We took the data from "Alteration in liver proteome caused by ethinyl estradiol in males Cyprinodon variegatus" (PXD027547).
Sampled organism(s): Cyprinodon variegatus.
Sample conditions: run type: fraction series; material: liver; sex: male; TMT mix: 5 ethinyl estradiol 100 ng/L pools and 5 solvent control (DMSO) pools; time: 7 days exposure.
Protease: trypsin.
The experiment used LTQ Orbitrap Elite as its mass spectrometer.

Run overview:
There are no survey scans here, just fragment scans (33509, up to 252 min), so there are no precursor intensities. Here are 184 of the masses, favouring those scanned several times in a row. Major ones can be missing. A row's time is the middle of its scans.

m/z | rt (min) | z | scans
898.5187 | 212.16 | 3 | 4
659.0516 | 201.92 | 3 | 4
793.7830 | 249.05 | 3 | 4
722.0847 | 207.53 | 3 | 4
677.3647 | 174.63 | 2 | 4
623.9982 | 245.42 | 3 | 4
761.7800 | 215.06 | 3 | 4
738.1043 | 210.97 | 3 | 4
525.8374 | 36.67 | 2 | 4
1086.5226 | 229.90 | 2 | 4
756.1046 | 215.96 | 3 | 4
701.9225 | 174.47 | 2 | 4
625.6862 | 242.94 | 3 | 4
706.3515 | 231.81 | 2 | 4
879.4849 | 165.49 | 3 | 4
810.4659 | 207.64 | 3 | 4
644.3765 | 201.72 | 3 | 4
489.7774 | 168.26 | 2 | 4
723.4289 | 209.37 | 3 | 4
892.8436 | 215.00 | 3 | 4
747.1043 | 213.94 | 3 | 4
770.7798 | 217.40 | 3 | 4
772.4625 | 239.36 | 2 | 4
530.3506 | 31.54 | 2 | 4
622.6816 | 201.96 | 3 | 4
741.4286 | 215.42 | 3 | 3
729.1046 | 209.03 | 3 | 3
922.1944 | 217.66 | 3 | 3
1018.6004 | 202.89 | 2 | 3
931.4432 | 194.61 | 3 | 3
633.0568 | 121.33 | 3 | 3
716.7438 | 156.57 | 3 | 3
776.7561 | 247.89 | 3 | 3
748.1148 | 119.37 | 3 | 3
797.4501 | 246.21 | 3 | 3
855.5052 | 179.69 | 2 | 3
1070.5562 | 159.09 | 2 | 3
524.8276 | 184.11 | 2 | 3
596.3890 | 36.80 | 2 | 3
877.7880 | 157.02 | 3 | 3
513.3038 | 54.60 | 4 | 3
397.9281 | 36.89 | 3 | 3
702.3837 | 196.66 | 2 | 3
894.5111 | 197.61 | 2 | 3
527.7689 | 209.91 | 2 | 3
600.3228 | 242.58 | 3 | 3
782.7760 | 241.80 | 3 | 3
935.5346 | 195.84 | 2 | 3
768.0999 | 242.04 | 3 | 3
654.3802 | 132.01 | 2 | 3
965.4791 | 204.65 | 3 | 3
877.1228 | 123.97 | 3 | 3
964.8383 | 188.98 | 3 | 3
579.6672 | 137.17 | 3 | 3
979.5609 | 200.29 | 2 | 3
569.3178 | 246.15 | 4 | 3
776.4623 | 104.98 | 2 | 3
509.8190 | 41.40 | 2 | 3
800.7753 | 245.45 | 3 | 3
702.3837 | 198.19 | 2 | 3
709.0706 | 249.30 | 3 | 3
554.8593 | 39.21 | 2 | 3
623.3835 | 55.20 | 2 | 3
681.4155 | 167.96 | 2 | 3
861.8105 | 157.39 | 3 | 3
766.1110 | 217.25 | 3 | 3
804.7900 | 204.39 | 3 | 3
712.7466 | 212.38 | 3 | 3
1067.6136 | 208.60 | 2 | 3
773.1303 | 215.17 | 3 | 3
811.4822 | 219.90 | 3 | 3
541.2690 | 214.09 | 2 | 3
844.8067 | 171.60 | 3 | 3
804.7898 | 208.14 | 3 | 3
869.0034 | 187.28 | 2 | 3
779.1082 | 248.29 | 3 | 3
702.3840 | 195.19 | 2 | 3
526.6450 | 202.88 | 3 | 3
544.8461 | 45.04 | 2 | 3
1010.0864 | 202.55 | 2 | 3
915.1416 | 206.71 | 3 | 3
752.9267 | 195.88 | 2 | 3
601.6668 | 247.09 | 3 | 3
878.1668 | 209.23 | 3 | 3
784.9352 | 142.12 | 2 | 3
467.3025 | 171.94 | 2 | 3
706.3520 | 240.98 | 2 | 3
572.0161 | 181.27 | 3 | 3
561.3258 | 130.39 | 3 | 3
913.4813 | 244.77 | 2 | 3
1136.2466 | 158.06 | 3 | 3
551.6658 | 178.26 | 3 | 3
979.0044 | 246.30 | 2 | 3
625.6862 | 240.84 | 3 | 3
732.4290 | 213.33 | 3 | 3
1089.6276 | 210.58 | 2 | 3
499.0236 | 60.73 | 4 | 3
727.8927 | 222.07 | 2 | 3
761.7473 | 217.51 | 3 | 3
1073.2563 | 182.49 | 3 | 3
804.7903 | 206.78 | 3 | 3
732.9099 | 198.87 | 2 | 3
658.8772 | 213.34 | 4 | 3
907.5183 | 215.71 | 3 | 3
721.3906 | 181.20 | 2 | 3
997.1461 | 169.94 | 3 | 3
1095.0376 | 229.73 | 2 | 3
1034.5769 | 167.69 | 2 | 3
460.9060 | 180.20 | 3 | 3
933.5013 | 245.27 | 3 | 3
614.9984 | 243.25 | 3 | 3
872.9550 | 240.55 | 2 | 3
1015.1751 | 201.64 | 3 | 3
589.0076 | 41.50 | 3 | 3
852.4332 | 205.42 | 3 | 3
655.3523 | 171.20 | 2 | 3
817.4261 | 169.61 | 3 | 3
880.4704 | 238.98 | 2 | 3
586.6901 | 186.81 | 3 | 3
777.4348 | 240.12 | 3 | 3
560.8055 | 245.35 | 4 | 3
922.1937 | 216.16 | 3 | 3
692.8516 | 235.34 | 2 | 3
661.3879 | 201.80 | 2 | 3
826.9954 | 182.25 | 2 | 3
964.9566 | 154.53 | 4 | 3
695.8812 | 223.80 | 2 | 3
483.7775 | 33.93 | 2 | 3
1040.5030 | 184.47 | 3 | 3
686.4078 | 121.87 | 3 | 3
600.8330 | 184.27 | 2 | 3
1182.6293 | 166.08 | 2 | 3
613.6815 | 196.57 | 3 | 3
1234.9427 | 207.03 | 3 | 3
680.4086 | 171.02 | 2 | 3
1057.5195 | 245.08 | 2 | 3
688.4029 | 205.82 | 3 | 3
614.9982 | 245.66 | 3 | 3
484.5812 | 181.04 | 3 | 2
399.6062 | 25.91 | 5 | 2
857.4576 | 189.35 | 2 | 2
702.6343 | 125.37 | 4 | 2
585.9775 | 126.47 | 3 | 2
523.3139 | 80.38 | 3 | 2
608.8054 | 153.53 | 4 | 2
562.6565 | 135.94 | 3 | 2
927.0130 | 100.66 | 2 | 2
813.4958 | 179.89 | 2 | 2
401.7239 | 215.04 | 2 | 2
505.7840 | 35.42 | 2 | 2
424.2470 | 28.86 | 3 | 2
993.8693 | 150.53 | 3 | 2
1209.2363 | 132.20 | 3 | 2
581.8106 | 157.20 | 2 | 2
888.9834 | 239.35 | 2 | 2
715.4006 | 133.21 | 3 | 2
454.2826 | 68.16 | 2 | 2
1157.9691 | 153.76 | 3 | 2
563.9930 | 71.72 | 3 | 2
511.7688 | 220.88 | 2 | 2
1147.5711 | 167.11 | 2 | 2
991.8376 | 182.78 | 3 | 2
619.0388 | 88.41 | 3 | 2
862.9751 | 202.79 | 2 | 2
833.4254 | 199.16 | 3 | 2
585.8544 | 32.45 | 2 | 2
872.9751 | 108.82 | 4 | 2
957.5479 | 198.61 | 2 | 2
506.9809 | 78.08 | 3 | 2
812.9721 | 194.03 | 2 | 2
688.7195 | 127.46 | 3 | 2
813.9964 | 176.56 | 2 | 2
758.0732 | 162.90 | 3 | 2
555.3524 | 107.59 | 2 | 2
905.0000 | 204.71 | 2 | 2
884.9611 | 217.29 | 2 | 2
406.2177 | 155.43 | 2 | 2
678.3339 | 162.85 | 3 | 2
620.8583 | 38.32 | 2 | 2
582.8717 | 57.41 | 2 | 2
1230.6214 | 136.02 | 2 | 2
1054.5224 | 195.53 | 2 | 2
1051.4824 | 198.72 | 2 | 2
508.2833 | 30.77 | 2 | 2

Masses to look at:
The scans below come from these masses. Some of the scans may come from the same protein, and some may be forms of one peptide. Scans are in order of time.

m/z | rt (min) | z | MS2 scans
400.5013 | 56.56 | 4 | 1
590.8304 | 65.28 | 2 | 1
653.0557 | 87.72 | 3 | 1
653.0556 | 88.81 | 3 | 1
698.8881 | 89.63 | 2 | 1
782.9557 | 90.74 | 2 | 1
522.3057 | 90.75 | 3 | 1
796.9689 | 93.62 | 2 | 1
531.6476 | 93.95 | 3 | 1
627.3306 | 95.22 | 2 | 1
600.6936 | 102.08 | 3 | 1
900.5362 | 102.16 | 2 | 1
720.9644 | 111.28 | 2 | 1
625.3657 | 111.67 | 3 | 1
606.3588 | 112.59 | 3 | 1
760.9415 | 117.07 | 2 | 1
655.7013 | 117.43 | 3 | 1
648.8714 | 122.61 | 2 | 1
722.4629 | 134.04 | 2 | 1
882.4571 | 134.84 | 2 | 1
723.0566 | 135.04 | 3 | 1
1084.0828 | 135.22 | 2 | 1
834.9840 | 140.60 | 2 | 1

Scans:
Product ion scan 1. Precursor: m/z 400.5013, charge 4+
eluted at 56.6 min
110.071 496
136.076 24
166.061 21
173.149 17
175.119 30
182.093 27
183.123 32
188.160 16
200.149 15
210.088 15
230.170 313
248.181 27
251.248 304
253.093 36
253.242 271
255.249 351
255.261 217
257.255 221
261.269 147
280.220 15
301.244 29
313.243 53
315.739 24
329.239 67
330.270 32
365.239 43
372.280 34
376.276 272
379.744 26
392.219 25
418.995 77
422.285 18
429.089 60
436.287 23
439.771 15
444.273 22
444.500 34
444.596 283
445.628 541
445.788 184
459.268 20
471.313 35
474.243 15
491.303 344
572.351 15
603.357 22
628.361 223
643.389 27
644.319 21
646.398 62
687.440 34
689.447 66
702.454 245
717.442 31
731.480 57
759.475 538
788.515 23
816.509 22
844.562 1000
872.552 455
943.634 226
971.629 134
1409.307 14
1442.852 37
Peptide candidates:
* [+229.1629]-K[+229.1629]DGLVHDK[+229.1629]	99%
Source protein: Cholesterol 24-hydroxylase (A0A3Q2E3A8)
Ions assigned: 376.28 [y1+], 491.30 [y2+], 628.36 [y3+], 702.45 [b2+], 759.48 [b3+], 872.55 [b4+], 971.63 [b5+], 603.36 [b7-H2O++], 731.48 [a3+], 844.56 [a4+], 943.63 [a5+], 110.07 [immonium H], 230.17 [whole tag]

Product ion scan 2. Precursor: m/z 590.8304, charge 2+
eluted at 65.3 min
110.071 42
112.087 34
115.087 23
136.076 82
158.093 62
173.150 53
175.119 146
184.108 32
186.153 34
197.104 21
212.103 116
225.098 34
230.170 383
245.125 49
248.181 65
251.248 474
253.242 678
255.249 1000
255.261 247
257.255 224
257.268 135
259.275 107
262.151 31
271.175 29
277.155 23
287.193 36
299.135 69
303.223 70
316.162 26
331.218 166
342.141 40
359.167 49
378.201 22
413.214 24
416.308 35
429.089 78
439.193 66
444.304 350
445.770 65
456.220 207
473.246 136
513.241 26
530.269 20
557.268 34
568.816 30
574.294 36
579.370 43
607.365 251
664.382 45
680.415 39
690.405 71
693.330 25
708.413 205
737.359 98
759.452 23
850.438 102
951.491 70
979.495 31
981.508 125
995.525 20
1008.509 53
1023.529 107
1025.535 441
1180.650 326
Peptide candidates:
* [+229.1629]-TLYTPNSR	99%
Source protein: Complement C3-like (A0A3Q2EAS2)
Ions assigned: 175.12 [y1+], 262.15 [y2+], 473.25 [y4+], 574.29 [y5+], 737.36 [y6+], 850.44 [y7+], 331.22 [b1+], 444.30 [b2+], 607.37 [b3+], 708.41 [b4+], 158.09 [y1-NH3+], 245.13 [y2-NH3+], 359.17 [y3-NH3+], 456.22 [y4-NH3+], 557.27 [y5-NH3+], 690.41 [b4-H2O+], 303.22 [a1+], 416.31 [a2+], 579.37 [a3+], 680.42 [a4+], 1180.65 [p+], 299.14 [int(PNS)], 378.20 [int(LYT)], 112.09 [immonium R-NH3], 136.08 [immonium Y], 230.17 [whole tag]

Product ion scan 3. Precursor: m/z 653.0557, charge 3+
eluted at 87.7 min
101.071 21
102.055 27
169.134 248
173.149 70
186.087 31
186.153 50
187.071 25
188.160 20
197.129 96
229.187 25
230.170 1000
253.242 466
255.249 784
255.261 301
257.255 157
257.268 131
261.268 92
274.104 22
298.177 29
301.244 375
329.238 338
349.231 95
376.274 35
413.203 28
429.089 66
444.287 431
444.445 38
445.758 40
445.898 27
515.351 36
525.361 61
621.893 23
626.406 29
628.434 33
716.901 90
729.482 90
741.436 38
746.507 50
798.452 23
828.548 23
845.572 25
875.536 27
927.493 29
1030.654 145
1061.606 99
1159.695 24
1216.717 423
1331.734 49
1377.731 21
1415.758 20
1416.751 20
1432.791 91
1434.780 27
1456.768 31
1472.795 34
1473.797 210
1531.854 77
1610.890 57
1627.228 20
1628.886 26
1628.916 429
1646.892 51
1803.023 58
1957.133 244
Peptide candidates:
* [+229.1629]-VPVTN[+0.9840]GEGQVTLK[+229.1629]R	99%
Source protein: Complement C3-like (A0A3Q2EAS2)
Ions assigned: 746.51 [y4+], 845.57 [y5+], 1030.65 [y7+], 1159.70 [y8+], 1216.72 [y9+], 1331.73 [y10+], 1432.79 [y11+], 716.90 [y11++], 1531.85 [y12+], 1628.92 [y13+], 329.24 [b1+], 525.36 [b3+], 626.41 [b4+], 741.44 [b5+], 798.45 [b6+], 927.49 [b7+], 515.35 [y2-NH3+], 628.43 [y3-NH3+], 729.48 [y4-NH3+], 828.55 [y5-NH3+], 1415.76 [y11-NH3+], 1610.89 [y13-H2O+], 301.24 [a1+], 1957.13 [p+], 274.10 [int(TN[+0.9840]G)], 298.18 [int(PVT)], 413.20 [int(PVTN[+0.9840])], 101.07 [immonium Q], 102.06 [immonium E], 230.17 [whole tag], 1416.75 [y11-NH3+ isotope]

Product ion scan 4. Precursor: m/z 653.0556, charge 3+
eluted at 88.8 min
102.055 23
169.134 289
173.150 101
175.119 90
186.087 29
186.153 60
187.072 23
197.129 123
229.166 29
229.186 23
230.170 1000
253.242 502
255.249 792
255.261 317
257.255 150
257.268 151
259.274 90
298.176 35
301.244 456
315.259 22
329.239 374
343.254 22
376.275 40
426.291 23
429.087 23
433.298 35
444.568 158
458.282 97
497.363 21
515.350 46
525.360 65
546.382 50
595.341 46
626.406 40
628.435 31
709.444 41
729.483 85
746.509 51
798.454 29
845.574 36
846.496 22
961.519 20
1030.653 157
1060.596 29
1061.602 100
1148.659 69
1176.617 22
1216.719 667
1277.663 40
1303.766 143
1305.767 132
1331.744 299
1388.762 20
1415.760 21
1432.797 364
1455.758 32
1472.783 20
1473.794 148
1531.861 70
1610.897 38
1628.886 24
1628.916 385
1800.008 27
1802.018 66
Same precursor as scan 3. Recurring here: that scan's y4+, y5+, y7+, y9+, y10+, y11+, y12+ and y13+.
Peptide candidates:
* [+229.1629]-VPVTN[+0.9840]GEGQVTLK[+229.1629]R	99%
Source protein: Complement C3-like (A0A3Q2EAS2)
Ions assigned: 175.12 [y1+], 746.51 [y4+], 845.57 [y5+], 1030.65 [y7+], 1216.72 [y9+], 1331.74 [y10+], 1432.80 [y11+], 1531.86 [y12+], 1628.92 [y13+], 329.24 [b1+], 426.29 [b2+], 525.36 [b3+], 626.41 [b4+], 798.45 [b6+], 515.35 [y2-NH3+], 628.44 [y3-NH3+], 729.48 [y4-NH3+], 1415.76 [y11-NH3+], 1610.90 [y13-H2O+], 301.24 [a1+], 497.36 [a3+], 298.18 [int(PVT)], 102.06 [immonium E], 230.17 [whole tag]

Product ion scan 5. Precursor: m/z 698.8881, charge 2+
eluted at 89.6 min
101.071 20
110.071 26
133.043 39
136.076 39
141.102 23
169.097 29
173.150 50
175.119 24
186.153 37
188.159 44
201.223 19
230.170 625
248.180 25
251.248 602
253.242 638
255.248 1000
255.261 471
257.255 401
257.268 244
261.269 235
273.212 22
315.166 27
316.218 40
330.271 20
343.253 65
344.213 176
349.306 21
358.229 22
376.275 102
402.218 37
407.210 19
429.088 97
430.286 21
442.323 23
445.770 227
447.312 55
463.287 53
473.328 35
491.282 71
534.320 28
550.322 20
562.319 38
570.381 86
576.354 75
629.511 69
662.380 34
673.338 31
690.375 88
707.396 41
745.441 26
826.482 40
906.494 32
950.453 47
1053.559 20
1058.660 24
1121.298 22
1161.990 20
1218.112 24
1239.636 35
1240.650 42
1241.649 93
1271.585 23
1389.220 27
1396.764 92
Peptide candidates:
* [+229.1629]-NFAQMEAK[+229.1629]	90%
Source protein: Cholesterol 24-hydroxylase (A0A3Q2E3A8)
Ions assigned: 376.28 [y1+], 447.31 [y2+], 576.35 [y3+], 707.40 [y4+], 906.49 [y6+], 1053.56 [y7+], 344.21 [b1+], 491.28 [b2+], 562.32 [b3+], 690.38 [b4+], 950.45 [b6+], 430.29 [y2-NH3+], 316.22 [a1+], 463.29 [a2+], 534.32 [a3+], 662.38 [a4+], 1396.76 [p+], 101.07 [immonium Q], 230.17 [whole tag]

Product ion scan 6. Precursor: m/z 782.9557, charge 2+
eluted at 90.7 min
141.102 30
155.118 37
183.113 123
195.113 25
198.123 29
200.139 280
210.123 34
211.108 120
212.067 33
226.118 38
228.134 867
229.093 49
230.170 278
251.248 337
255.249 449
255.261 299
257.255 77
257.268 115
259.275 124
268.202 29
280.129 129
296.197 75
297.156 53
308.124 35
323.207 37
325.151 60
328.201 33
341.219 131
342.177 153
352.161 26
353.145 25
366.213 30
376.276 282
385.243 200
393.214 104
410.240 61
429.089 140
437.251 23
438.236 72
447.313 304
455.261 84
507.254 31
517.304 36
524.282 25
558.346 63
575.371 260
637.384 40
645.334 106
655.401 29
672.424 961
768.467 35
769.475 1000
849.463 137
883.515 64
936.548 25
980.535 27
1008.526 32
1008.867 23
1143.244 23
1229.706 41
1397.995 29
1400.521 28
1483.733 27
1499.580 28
Peptide candidates:
* INLNLNNPPQAK[+229.1629]	99%
Source protein: Complement C3-like (A0A3Q2EAS2)
Ions assigned: 376.28 [y1+], 447.31 [y2+], 575.37 [y3+], 672.42 [y4+], 769.48 [y5+], 883.52 [y6+], 228.13 [b2+], 341.22 [b3+], 455.26 [b4+], 558.35 [y3-NH3+], 655.40 [y4-NH3+], 980.54 [y7-NH3+], 210.12 [b2-H2O+], 211.11 [b2-NH3+], 323.21 [b3-H2O+], 437.25 [b4-H2O+], 438.24 [b4-NH3+], 200.14 [a2+], 195.11 [int(PP)], 198.12 [int(PQ-CO)], 226.12 [int(PQ)], 229.09 [int(NN)], 297.16 [int(PQA)], 342.18 [int(NLN)], 230.17 [whole tag]

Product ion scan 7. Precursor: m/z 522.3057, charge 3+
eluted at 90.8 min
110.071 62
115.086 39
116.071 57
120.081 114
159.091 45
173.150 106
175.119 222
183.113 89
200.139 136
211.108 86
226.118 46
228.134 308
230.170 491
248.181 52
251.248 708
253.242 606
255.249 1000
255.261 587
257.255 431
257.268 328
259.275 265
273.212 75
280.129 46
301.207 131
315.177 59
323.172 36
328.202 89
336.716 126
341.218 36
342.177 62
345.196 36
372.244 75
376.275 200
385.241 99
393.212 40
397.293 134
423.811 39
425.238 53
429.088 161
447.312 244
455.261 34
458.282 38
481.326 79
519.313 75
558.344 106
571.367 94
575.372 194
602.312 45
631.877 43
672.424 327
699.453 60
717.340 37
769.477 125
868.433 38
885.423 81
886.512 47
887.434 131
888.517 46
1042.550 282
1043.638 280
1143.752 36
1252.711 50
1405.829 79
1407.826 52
The same neutral mass as scan 6, at another charge and at about the same time. The peaks in common include scan 6's b2+, b3+, b4+, y1+, y2+, y3+, y4+ and y5+.
Peptide candidates:
* INLNLNNPPQAK[+229.1629]	99%
Source protein: Complement C3-like (A0A3Q2EAS2)
Ions assigned: 376.28 [y1+], 447.31 [y2+], 575.37 [y3+], 672.42 [y4+], 336.72 [y4++], 769.48 [y5+], 385.24 [y5++], 228.13 [b2+], 341.22 [b3+], 455.26 [b4+], 558.34 [y3-NH3+], 328.20 [y4-NH3++], 211.11 [b2-NH3+], 200.14 [a2+], 323.17 [int(PPQ)], 342.18 [int(NLN)], 230.17 [whole tag]

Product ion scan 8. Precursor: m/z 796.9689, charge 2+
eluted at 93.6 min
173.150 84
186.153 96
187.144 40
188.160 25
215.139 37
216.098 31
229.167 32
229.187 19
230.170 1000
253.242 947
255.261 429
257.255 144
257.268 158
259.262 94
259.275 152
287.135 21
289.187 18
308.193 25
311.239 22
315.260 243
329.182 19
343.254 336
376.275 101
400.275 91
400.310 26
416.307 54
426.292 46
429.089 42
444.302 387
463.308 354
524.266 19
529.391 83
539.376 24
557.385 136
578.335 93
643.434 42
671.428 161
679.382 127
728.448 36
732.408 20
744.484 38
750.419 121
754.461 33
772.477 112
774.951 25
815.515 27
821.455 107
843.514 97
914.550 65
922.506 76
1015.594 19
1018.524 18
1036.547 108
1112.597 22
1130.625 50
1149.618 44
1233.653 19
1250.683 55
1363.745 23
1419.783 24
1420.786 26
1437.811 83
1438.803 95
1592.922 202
Peptide candidates:
* [+229.1629]-LTINTAATDSK[+229.1629]	99%
Source protein: Complement C3-like (A0A3Q2EAS2)
Ions assigned: 376.28 [y1+], 463.31 [y2+], 578.34 [y3+], 679.38 [y4+], 750.42 [y5+], 821.46 [y6+], 922.51 [y7+], 1036.55 [y8+], 1250.68 [y10+], 343.25 [b1+], 444.30 [b2+], 557.39 [b3+], 671.43 [b4+], 772.48 [b5+], 843.51 [b6+], 914.55 [b7+], 1015.59 [b8+], 1130.63 [b9+], 732.41 [y5-H2O+], 1233.65 [y10-NH3+], 426.29 [b2-H2O+], 539.38 [b3-H2O+], 754.46 [b5-H2O+], 315.26 [a1+], 416.31 [a2+], 529.39 [a3+], 643.43 [a4+], 744.48 [a5+], 815.52 [a6+], 1592.92 [p+], 187.14 [int(TI-CO)], 215.14 [int(TI)], 216.10 [int(NT)], 287.14 [int(NTA)], 329.18 [int(TIN)], 230.17 [whole tag]

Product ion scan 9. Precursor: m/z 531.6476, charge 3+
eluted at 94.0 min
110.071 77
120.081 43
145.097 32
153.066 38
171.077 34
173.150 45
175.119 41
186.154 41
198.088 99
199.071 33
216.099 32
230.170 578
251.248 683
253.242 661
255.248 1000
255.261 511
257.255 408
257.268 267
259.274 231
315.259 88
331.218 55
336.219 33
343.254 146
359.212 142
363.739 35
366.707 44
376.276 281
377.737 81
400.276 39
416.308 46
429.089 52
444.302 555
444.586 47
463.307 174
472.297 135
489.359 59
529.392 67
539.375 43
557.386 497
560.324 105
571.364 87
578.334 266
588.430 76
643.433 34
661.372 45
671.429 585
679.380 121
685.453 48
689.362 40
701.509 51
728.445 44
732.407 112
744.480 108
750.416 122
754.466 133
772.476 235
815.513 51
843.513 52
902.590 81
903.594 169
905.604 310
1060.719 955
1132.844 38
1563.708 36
Same neutral mass as scan 8, in a different charge state and at about the same time. Recurring here: scan 8's b4+, b5+, b6+, y1+, y2+, y3+, y4+ and y5+.
Peptide candidates:
* [+229.1629]-LTINTAATDSK[+229.1629]	99%
Source protein: Complement C3-like (A0A3Q2EAS2)
Ions assigned: 376.28 [y1+], 463.31 [y2+], 578.33 [y3+], 679.38 [y4+], 750.42 [y5+], 343.25 [b1+], 444.30 [b2+], 557.39 [b3+], 671.43 [b4+], 772.48 [b5+], 843.51 [b6+], 560.32 [y3-H2O+], 661.37 [y4-H2O+], 732.41 [y5-H2O+], 366.71 [y5-H2O++], 539.38 [b3-H2O+], 754.47 [b5-H2O+], 315.26 [a1+], 416.31 [a2+], 529.39 [a3+], 643.43 [a4+], 744.48 [a5+], 815.51 [a6+], 230.17 [whole tag]

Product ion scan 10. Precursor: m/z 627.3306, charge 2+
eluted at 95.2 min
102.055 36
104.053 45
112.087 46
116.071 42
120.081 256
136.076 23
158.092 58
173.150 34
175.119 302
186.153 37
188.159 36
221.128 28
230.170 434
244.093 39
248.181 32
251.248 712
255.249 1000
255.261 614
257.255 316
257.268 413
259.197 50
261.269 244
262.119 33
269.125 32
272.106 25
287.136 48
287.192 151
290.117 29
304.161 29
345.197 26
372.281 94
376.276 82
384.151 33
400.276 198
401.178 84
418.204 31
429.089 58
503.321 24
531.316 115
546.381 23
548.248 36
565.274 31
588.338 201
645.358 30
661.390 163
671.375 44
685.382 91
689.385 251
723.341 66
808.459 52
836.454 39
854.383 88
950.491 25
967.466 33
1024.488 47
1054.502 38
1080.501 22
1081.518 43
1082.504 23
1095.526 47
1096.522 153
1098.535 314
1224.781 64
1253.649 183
Peptide candidates:
* [+229.1629]-GLMGTFNER	99%
Source protein: Cholesterol 24-hydroxylase (A0A3Q2E3A8)
Ions assigned: 175.12 [y1+], 304.16 [y2+], 418.20 [y3+], 565.27 [y4+], 723.34 [y6+], 854.38 [y7+], 967.47 [y8+], 287.19 [b1+], 400.28 [b2+], 531.32 [b3+], 588.34 [b4+], 689.39 [b5+], 836.45 [b6+], 950.49 [b7+], 158.09 [y1-NH3+], 287.14 [y2-NH3+], 401.18 [y3-NH3+], 548.25 [y4-NH3+], 671.38 [b5-H2O+], 259.20 [a1+], 372.28 [a2+], 503.32 [a3+], 661.39 [a5+], 808.46 [a6+], 1253.65 [p+], 272.11 [int(MGT-H2O)], 290.12 [int(MGT)], 102.06 [immonium E], 104.05 [immonium M], 112.09 [immonium R-NH3], 120.08 [immonium F], 230.17 [whole tag]

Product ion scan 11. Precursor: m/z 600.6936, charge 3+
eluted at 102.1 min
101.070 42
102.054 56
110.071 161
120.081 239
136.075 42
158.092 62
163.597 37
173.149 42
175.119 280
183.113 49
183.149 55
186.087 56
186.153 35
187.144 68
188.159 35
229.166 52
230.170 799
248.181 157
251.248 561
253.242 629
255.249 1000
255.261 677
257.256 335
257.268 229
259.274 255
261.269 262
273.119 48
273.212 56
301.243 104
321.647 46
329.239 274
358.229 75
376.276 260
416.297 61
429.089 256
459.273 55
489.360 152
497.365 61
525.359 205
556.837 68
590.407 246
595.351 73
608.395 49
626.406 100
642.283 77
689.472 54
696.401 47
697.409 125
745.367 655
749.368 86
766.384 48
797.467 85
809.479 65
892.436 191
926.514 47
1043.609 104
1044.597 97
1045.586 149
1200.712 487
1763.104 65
Compared with scan 4, the neutral mass is about 157.09 Da lighter. The peaks in common include that scan's b1+, b3+ and b4+.
Peptide candidates:
* [+229.1629]-VPVTNGEGQVTLK[+229.1629]	99%
Source protein: Complement C3-like (A0A3Q2EAS2)
Ions assigned: 376.28 [y1+], 489.36 [y2+], 590.41 [y3+], 689.47 [y4+], 329.24 [b1+], 525.36 [b3+], 626.41 [b4+], 797.47 [b6+], 926.51 [b7+], 608.40 [b4-H2O+], 301.24 [a1+], 497.37 [a3+], 101.07 [immonium Q], 102.05 [immonium E], 230.17 [whole tag]

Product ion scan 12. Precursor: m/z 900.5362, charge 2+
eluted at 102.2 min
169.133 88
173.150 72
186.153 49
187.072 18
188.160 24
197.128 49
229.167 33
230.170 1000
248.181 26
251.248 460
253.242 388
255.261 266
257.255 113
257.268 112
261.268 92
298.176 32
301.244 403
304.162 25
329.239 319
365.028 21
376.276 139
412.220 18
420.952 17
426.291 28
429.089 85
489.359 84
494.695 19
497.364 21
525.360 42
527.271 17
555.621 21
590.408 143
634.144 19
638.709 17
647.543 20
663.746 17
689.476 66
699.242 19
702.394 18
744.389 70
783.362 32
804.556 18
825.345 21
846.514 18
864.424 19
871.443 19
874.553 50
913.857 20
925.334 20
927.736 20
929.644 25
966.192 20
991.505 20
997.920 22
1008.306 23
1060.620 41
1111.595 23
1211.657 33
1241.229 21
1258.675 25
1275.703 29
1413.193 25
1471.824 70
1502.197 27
Same neutral mass as scan 11, at another charge and at about the same time. Recurring here: scan 11's b1+, b3+, y1+, y2+, y3+ and y4+.
Peptide candidates:
* [+229.1629]-VPVTNGEGQVTLK[+229.1629]	99%
Source protein: Complement C3-like (A0A3Q2EAS2)
Ions assigned: 376.28 [y1+], 489.36 [y2+], 590.41 [y3+], 689.48 [y4+], 874.55 [y6+], 1060.62 [y8+], 1275.70 [y10+], 1471.82 [y12+], 329.24 [b1+], 426.29 [b2+], 525.36 [b3+], 1111.60 [b9+], 1258.68 [y10-NH3+], 301.24 [a1+], 497.36 [a3+], 298.18 [int(PVT)], 412.22 [int(PVTN)], 230.17 [whole tag]

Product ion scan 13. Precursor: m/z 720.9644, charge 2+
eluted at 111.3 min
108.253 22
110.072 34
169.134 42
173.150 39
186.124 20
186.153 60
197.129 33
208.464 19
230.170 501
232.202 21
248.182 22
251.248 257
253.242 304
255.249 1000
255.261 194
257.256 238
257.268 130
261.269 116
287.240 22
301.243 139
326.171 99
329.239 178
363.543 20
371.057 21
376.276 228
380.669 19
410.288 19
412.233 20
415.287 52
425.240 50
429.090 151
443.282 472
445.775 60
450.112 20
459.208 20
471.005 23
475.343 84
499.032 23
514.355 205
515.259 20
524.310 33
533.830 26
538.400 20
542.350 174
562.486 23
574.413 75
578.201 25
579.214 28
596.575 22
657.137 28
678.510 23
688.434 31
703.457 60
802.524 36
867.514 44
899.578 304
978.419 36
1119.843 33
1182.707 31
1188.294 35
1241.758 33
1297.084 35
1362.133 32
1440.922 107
Peptide candidates:
* [+229.1629]-VNVPVEVVK[+229.1629]	99%
Source protein: Solute carrier family 13 member 5a (A0A3Q2E0U1)
Ions assigned: 376.28 [y1+], 475.34 [y2+], 574.41 [y3+], 703.46 [y4+], 802.52 [y5+], 899.58 [y6+], 329.24 [b1+], 443.28 [b2+], 542.35 [b3+], 867.51 [b6+], 301.24 [a1+], 415.29 [a2+], 514.36 [a3+], 1440.92 [p+], 326.17 [int(PVE)], 425.24 [int(VPVE)], 524.31 [int(PVEVV)], 230.17 [whole tag]

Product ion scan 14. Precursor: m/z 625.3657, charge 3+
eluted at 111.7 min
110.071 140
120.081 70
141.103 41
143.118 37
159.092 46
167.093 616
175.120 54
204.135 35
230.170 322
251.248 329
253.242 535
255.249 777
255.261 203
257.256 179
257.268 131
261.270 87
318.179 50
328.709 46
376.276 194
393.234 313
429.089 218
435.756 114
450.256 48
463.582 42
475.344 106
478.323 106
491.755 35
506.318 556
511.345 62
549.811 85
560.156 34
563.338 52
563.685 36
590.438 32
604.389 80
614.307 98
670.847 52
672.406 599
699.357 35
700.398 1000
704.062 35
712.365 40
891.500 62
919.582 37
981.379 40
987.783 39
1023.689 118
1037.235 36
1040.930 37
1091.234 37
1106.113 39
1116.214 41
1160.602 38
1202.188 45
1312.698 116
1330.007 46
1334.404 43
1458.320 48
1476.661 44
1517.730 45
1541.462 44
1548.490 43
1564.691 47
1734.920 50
Peptide candidates:
* [+229.1629]-YIH[+57.0215]IGIDTAEVK[+229.1629]	75%
Source protein: Complement C3-like (A0A3Q2EAS2), if the peptide is right
Ions assigned: 376.28 [y1+], 475.34 [y2+], 604.39 [y3+], 891.50 [y6+], 393.23 [b1+], 506.32 [b2+], 700.40 [b3+], 435.76 [b5++], 549.81 [b7++], 478.32 [a2+], 672.41 [a3+], 110.07 [immonium H], 230.17 [whole tag]

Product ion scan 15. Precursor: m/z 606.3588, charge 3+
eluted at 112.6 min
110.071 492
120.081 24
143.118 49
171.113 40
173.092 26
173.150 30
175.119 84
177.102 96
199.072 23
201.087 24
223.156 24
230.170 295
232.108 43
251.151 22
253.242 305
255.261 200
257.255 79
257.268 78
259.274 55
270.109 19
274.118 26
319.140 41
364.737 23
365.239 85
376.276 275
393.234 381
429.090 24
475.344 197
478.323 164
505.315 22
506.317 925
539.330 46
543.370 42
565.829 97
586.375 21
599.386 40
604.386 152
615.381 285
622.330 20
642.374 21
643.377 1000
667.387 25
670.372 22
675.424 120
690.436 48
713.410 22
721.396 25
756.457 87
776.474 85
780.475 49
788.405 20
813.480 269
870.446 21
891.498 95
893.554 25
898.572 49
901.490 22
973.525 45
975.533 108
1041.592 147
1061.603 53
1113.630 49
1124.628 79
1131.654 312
Peptide candidates:
* [+229.1629]-YIHIGIDTAEVK[+229.1629]	99%
Source protein: Complement C3-like (A0A3Q2EAS2)
Ions assigned: 376.28 [y1+], 475.34 [y2+], 604.39 [y3+], 675.42 [y4+], 776.47 [y5+], 891.50 [y6+], 1061.60 [y8+], 393.23 [b1+], 506.32 [b2+], 643.38 [b3+], 756.46 [b4+], 813.48 [b5+], 1041.59 [b7+], 721.40 [b11++], 586.38 [y3-H2O+], 1124.63 [b8-H2O+], 365.24 [a1+], 478.32 [a2+], 615.38 [a3+], 143.12 [int(IG-CO)], 171.11 [int(IG)], 173.09 [int(TA)], 201.09 [int(AE)], 223.16 [int(IH-CO)], 251.15 [int(IH)], 110.07 [immonium H], 230.17 [whole tag]

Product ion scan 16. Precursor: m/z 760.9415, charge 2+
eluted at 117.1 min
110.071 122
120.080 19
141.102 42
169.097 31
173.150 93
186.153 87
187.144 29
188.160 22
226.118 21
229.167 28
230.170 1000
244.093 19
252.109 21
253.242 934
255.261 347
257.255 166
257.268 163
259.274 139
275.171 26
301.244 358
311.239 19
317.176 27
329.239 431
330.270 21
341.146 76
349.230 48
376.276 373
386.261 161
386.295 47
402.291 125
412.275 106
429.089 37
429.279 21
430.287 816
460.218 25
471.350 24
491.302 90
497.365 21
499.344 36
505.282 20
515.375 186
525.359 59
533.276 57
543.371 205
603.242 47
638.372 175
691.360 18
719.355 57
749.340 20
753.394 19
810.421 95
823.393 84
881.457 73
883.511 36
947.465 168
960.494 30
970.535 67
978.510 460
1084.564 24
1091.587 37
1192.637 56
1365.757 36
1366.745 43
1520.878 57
Peptide candidates:
* [+229.1629]-VTIPAGDFDK[+229.1629]	99%
Source protein: Complement C3-like (A0A3Q2EAS2)
Ions assigned: 376.28 [y1+], 491.30 [y2+], 638.37 [y3+], 753.39 [y4+], 810.42 [y5+], 881.46 [y6+], 978.51 [y7+], 1091.59 [y8+], 1192.64 [y9+], 329.24 [b1+], 430.29 [b2+], 543.37 [b3+], 883.51 [b7+], 960.49 [y7-H2O+], 412.28 [b2-H2O+], 525.36 [b3-H2O+], 301.24 [a1+], 402.29 [a2+], 515.38 [a3+], 1520.88 [p+], 141.10 [int(PA-CO)], 169.10 [int(PA)], 226.12 [int(PAG)], 244.09 [int(AGD)], 341.15 [int(PAGD)], 603.24 [int(PAGDFD)], 120.08 [immonium F], 230.17 [whole tag]

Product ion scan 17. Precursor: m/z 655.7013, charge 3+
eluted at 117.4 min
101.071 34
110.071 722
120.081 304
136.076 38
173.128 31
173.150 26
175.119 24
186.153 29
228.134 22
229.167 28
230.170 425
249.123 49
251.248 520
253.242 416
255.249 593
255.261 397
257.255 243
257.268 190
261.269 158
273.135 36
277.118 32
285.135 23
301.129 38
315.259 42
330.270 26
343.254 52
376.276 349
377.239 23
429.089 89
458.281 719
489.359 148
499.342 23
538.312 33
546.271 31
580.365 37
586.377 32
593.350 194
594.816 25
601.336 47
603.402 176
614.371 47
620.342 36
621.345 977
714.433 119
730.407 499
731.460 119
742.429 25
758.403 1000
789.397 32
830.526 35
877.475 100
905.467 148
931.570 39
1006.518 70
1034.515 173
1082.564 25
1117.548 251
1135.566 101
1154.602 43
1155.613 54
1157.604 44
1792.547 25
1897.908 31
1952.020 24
Peptide candidates:
* [+229.1629]-LDYHFETVQNLK[+229.1629]	99%
Source protein: Copine-3 (A0A3Q2CA92)
Ions assigned: 376.28 [y1+], 489.36 [y2+], 603.40 [y3+], 731.46 [y4+], 830.53 [y5+], 931.57 [y6+], 343.25 [b1+], 458.28 [b2+], 621.35 [b3+], 758.40 [b4+], 905.47 [b5+], 1034.52 [b6+], 1135.57 [b7+], 586.38 [y3-NH3+], 714.43 [y4-NH3+], 1117.55 [b7-H2O+], 315.26 [a1+], 593.35 [a3+], 730.41 [a4+], 877.48 [a5+], 1006.52 [a6+], 228.13 [int(VQ)], 249.12 [int(FE-CO)], 273.14 [int(YH-CO)], 277.12 [int(FE)], 285.14 [int(HF)], 301.13 [int(YH)], 101.07 [immonium Q], 110.07 [immonium H], 120.08 [immonium F], 136.08 [immonium Y], 230.17 [whole tag]

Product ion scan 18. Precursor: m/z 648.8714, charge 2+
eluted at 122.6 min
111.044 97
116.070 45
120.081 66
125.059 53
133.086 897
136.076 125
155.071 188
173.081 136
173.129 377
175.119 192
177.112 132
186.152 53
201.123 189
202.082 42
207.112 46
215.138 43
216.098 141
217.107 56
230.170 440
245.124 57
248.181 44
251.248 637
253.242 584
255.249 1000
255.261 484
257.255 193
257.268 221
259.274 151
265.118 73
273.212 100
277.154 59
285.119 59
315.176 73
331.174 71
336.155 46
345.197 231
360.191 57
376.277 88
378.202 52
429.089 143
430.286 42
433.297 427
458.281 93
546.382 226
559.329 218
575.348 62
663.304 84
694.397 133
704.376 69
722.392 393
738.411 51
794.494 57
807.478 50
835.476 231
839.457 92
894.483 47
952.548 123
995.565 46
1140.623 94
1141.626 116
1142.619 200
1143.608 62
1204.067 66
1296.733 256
Peptide candidates:
* [+229.1629]-DITYLISSR	99%
Source protein: Complement C3-like (A0A3Q2EAS2)
Ions assigned: 175.12 [y1+], 575.35 [y5+], 738.41 [y6+], 839.46 [y7+], 952.55 [y8+], 345.20 [b1+], 458.28 [b2+], 559.33 [b3+], 722.39 [b4+], 835.48 [b5+], 245.12 [y2-NH3+], 331.17 [y3-H2O+], 704.38 [b4-H2O+], 430.29 [a2+], 694.40 [a4+], 807.48 [a5+], 1296.73 [p+], 136.08 [immonium Y], 230.17 [whole tag]

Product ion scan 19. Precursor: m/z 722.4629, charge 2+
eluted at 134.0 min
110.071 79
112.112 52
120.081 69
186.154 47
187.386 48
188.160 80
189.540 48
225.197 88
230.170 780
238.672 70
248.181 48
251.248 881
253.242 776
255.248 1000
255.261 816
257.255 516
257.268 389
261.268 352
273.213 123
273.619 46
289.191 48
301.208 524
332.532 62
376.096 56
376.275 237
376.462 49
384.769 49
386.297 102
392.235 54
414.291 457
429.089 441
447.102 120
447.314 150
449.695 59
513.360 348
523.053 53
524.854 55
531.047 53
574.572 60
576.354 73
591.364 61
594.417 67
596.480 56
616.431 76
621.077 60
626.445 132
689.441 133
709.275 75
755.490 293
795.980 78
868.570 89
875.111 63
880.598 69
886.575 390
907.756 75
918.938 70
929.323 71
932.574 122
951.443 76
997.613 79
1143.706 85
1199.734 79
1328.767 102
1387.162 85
Peptide candidates:
* [+229.1629]-AIVLELEAK[+229.1629]	99%
Source protein: Copine-3 (A0A3Q2CA92)
Ions assigned: 376.28 [y1+], 447.31 [y2+], 576.35 [y3+], 689.44 [y4+], 301.21 [b1+], 414.29 [b2+], 513.36 [b3+], 626.45 [b4+], 755.49 [b5+], 868.57 [b6+], 997.61 [b7+], 273.21 [a1+], 386.30 [a2+], 230.17 [whole tag]

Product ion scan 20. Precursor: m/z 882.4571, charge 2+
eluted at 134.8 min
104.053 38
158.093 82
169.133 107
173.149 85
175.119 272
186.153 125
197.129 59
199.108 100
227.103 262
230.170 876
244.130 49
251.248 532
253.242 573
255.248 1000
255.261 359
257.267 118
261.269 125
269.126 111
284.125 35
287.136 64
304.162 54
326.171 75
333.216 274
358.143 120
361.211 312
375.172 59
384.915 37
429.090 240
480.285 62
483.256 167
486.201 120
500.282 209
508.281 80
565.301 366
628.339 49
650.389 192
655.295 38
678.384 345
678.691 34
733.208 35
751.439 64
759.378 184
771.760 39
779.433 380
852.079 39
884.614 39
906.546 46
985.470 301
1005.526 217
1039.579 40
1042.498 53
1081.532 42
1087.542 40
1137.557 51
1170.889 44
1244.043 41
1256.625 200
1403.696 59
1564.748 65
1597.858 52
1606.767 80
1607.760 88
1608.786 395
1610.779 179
Peptide candidates:
* [+229.1629]-MFGLTPEMQPVER	99%
Source protein: Complement C3-like (A0A3Q2EAS2)
Ions assigned: 175.12 [y1+], 304.16 [y2+], 500.28 [y4+], 628.34 [y5+], 759.38 [y6+], 985.47 [y8+], 1256.63 [y11+], 1403.70 [y12+], 361.21 [b1+], 508.28 [b2+], 565.30 [b3+], 678.38 [b4+], 779.43 [b5+], 1005.53 [b7+], 158.09 [y1-NH3+], 287.14 [y2-NH3+], 483.26 [y4-NH3+], 333.22 [a1+], 480.29 [a2+], 650.39 [a4+], 751.44 [a5+], 326.17 [int(PVE)], 358.14 [int(PEM)], 486.20 [int(PEMQ)], 104.05 [immonium M], 230.17 [whole tag]

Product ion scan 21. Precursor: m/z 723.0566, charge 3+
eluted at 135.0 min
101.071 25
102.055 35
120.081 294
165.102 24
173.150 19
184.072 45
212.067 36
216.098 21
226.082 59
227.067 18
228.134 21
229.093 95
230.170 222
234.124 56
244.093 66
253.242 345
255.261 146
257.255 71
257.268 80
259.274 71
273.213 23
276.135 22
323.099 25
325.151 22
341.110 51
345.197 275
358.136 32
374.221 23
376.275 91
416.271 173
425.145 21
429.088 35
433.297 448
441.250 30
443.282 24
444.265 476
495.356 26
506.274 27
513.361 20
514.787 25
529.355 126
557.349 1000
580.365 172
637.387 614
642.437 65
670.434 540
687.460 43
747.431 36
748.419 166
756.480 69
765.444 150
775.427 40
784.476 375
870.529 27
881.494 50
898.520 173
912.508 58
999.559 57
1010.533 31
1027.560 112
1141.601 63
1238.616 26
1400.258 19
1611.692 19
Peptide candidates:
* [+229.1629]-DVLLNNENNFQGFGK[+229.1629]	99%
Source protein: Complement C3-like (A0A3Q2EAS2)
Ions assigned: 376.28 [y1+], 433.30 [y2+], 580.37 [y3+], 637.39 [y4+], 765.44 [y5+], 912.51 [y6+], 345.20 [b1+], 444.27 [b2+], 557.35 [b3+], 670.43 [b4+], 784.48 [b5+], 898.52 [b6+], 1027.56 [b7+], 1141.60 [b8+], 748.42 [y5-NH3+], 881.49 [b6-NH3+], 1010.53 [b7-NH3+], 1238.62 [b9-NH3+], 416.27 [a2+], 529.36 [a3+], 642.44 [a4+], 756.48 [a5+], 870.53 [a6+], 216.10 [int(NE-CO)], 226.08 [int(NE-H2O)], 228.13 [int(LN)], 229.09 [int(NN)], 244.09 [int(NE)], 276.14 [int(FQ)], 358.14 [int(NNE)], 101.07 [immonium Q], 102.06 [immonium E], 120.08 [immonium F], 230.17 [whole tag]

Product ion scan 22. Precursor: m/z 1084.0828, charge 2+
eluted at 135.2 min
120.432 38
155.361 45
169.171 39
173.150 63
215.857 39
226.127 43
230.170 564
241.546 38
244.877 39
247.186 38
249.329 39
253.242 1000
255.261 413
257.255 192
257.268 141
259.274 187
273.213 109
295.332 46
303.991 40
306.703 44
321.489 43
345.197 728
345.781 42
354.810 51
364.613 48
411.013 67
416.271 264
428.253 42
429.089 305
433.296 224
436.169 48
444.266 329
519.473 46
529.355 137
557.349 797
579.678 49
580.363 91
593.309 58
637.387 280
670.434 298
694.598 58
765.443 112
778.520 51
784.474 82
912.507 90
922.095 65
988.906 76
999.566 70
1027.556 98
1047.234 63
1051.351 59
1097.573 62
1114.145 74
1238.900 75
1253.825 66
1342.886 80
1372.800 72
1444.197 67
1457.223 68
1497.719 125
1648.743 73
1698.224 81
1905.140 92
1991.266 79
The same neutral mass as scan 21, at another charge and at about the same time. Recurring here: scan 21's b4+, b5+, b7+, y2+, y3+, y4+, y5+ and y6+.
Peptide candidates:
* [+229.1629]-DVLLNNENNFQGFGK[+229.1629]	99%
Source protein: Complement C3-like (A0A3Q2EAS2)
Ions assigned: 433.30 [y2+], 580.36 [y3+], 637.39 [y4+], 765.44 [y5+], 912.51 [y6+], 1497.72 [y11+], 345.20 [b1+], 444.27 [b2+], 557.35 [b3+], 670.43 [b4+], 784.47 [b5+], 1027.56 [b7+], 416.27 [a2+], 529.36 [a3+], 999.57 [a7+], 230.17 [whole tag]

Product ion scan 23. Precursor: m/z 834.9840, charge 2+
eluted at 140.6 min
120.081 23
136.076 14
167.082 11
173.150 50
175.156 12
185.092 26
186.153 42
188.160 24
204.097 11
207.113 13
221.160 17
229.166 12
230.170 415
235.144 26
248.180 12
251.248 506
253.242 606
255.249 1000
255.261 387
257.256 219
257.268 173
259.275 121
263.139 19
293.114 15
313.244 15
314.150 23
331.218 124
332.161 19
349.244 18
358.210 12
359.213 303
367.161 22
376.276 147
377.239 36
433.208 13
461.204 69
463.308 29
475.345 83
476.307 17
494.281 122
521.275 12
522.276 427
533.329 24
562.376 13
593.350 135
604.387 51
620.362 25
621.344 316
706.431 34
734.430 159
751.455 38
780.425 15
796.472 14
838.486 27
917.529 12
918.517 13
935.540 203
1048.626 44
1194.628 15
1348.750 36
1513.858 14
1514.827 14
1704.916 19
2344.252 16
Peptide candidates:
* [+229.1629]-EYVLPSFEVK[+229.1629]	99%
Source protein: Complement C3-like (A0A3Q2EAS2)
Ions assigned: 376.28 [y1+], 475.35 [y2+], 604.39 [y3+], 751.46 [y4+], 838.49 [y5+], 935.54 [y6+], 1048.63 [y7+], 359.21 [b1+], 522.28 [b2+], 621.34 [b3+], 734.43 [b4+], 918.52 [b6+], 1194.63 [b8+], 917.53 [y6-H2O+], 331.22 [a1+], 494.28 [a2+], 593.35 [a3+], 706.43 [a4+], 314.15 [int(PSF-H2O)], 332.16 [int(PSF)], 461.20 [int(PSFE)], 120.08 [immonium F], 136.08 [immonium Y], 230.17 [whole tag]
Likely co-fragmented peptide: [+229.1629]-FVGIK[+229.1629]DDDQLDSFVSK[+229.1629], charge 3, m/z 834.14; its peaks: 463.31 [y2+], 476.31 [b2+], 533.33 [b3+], 562.38 [y3+], 796.47 [y5+], 1348.75 [b8+], 1704.92 [b11+]

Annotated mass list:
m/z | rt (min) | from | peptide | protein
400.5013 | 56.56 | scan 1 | [+229.1629]-K[+229.1629]DGLVHDK[+229.1629] | Cholesterol 24-hydroxylase (A0A3Q2E3A8)
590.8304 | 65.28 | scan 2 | [+229.1629]-TLYTPNSR | Complement C3-like (A0A3Q2EAS2)
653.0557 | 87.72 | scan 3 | [+229.1629]-VPVTN[+0.9840]GEGQVTLK[+229.1629]R | Complement C3-like (A0A3Q2EAS2)
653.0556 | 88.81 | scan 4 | [+229.1629]-VPVTN[+0.9840]GEGQVTLK[+229.1629]R | Complement C3-like (A0A3Q2EAS2)
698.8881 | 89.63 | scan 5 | [+229.1629]-NFAQMEAK[+229.1629] | Cholesterol 24-hydroxylase (A0A3Q2E3A8)
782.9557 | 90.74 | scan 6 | INLNLNNPPQAK[+229.1629] | Complement C3-like (A0A3Q2EAS2)
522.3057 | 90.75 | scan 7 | INLNLNNPPQAK[+229.1629] | Complement C3-like (A0A3Q2EAS2)
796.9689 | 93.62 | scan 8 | [+229.1629]-LTINTAATDSK[+229.1629] | Complement C3-like (A0A3Q2EAS2)
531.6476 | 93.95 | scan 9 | [+229.1629]-LTINTAATDSK[+229.1629] | Complement C3-like (A0A3Q2EAS2)
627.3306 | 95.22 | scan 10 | [+229.1629]-GLMGTFNER | Cholesterol 24-hydroxylase (A0A3Q2E3A8)
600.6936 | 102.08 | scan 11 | [+229.1629]-VPVTNGEGQVTLK[+229.1629] | Complement C3-like (A0A3Q2EAS2)
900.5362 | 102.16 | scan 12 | [+229.1629]-VPVTNGEGQVTLK[+229.1629] | Complement C3-like (A0A3Q2EAS2)
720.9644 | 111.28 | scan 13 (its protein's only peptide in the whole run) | [+229.1629]-VNVPVEVVK[+229.1629] | Solute carrier family 13 member 5a (A0A3Q2E0U1) (rests on one peptide)
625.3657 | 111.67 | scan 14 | [+229.1629]-YIH[+57.0215]IGIDTAEVK[+229.1629] (uncertain) | Complement C3-like (A0A3Q2EAS2), if the peptide is right
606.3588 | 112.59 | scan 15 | [+229.1629]-YIHIGIDTAEVK[+229.1629] | Complement C3-like (A0A3Q2EAS2)
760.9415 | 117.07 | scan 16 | [+229.1629]-VTIPAGDFDK[+229.1629] | Complement C3-like (A0A3Q2EAS2)
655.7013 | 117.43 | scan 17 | [+229.1629]-LDYHFETVQNLK[+229.1629] | Copine-3 (A0A3Q2CA92)
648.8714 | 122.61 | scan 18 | [+229.1629]-DITYLISSR | Complement C3-like (A0A3Q2EAS2)
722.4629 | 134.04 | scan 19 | [+229.1629]-AIVLELEAK[+229.1629] | Copine-3 (A0A3Q2CA92)
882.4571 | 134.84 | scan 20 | [+229.1629]-MFGLTPEMQPVER | Complement C3-like (A0A3Q2EAS2)
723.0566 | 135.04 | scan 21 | [+229.1629]-DVLLNNENNFQGFGK[+229.1629] | Complement C3-like (A0A3Q2EAS2)
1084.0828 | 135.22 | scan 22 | [+229.1629]-DVLLNNENNFQGFGK[+229.1629] | Complement C3-like (A0A3Q2EAS2)
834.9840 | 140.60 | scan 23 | [+229.1629]-EYVLPSFEVK[+229.1629] | Complement C3-like (A0A3Q2EAS2)

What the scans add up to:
- Scans 1, 5 and 10: 3 peptides of Cholesterol 24-hydroxylase (A0A3Q2E3A8). These scans cover residues 65-72, 161-169 and 455-462 of its 507 residues.
- Scans 2, 3, 4, 6, 7, 8, 9, 11, 12, 15, 16, 18, 20, 21, 22 and 23: 11 peptides of Complement C3-like (A0A3Q2EAS2). These scans cover residues 76-100, 139-146, 151-163, 234-243, 298-311, 413-423, 457-468 and 475-495 of its 1653 residues. Scan 14 may belong here too.
- Scans 17 and 19: 2 peptides of Copine-3 (A0A3Q2CA92). These scans cover residues 63-74 and 138-146 of its 563 residues.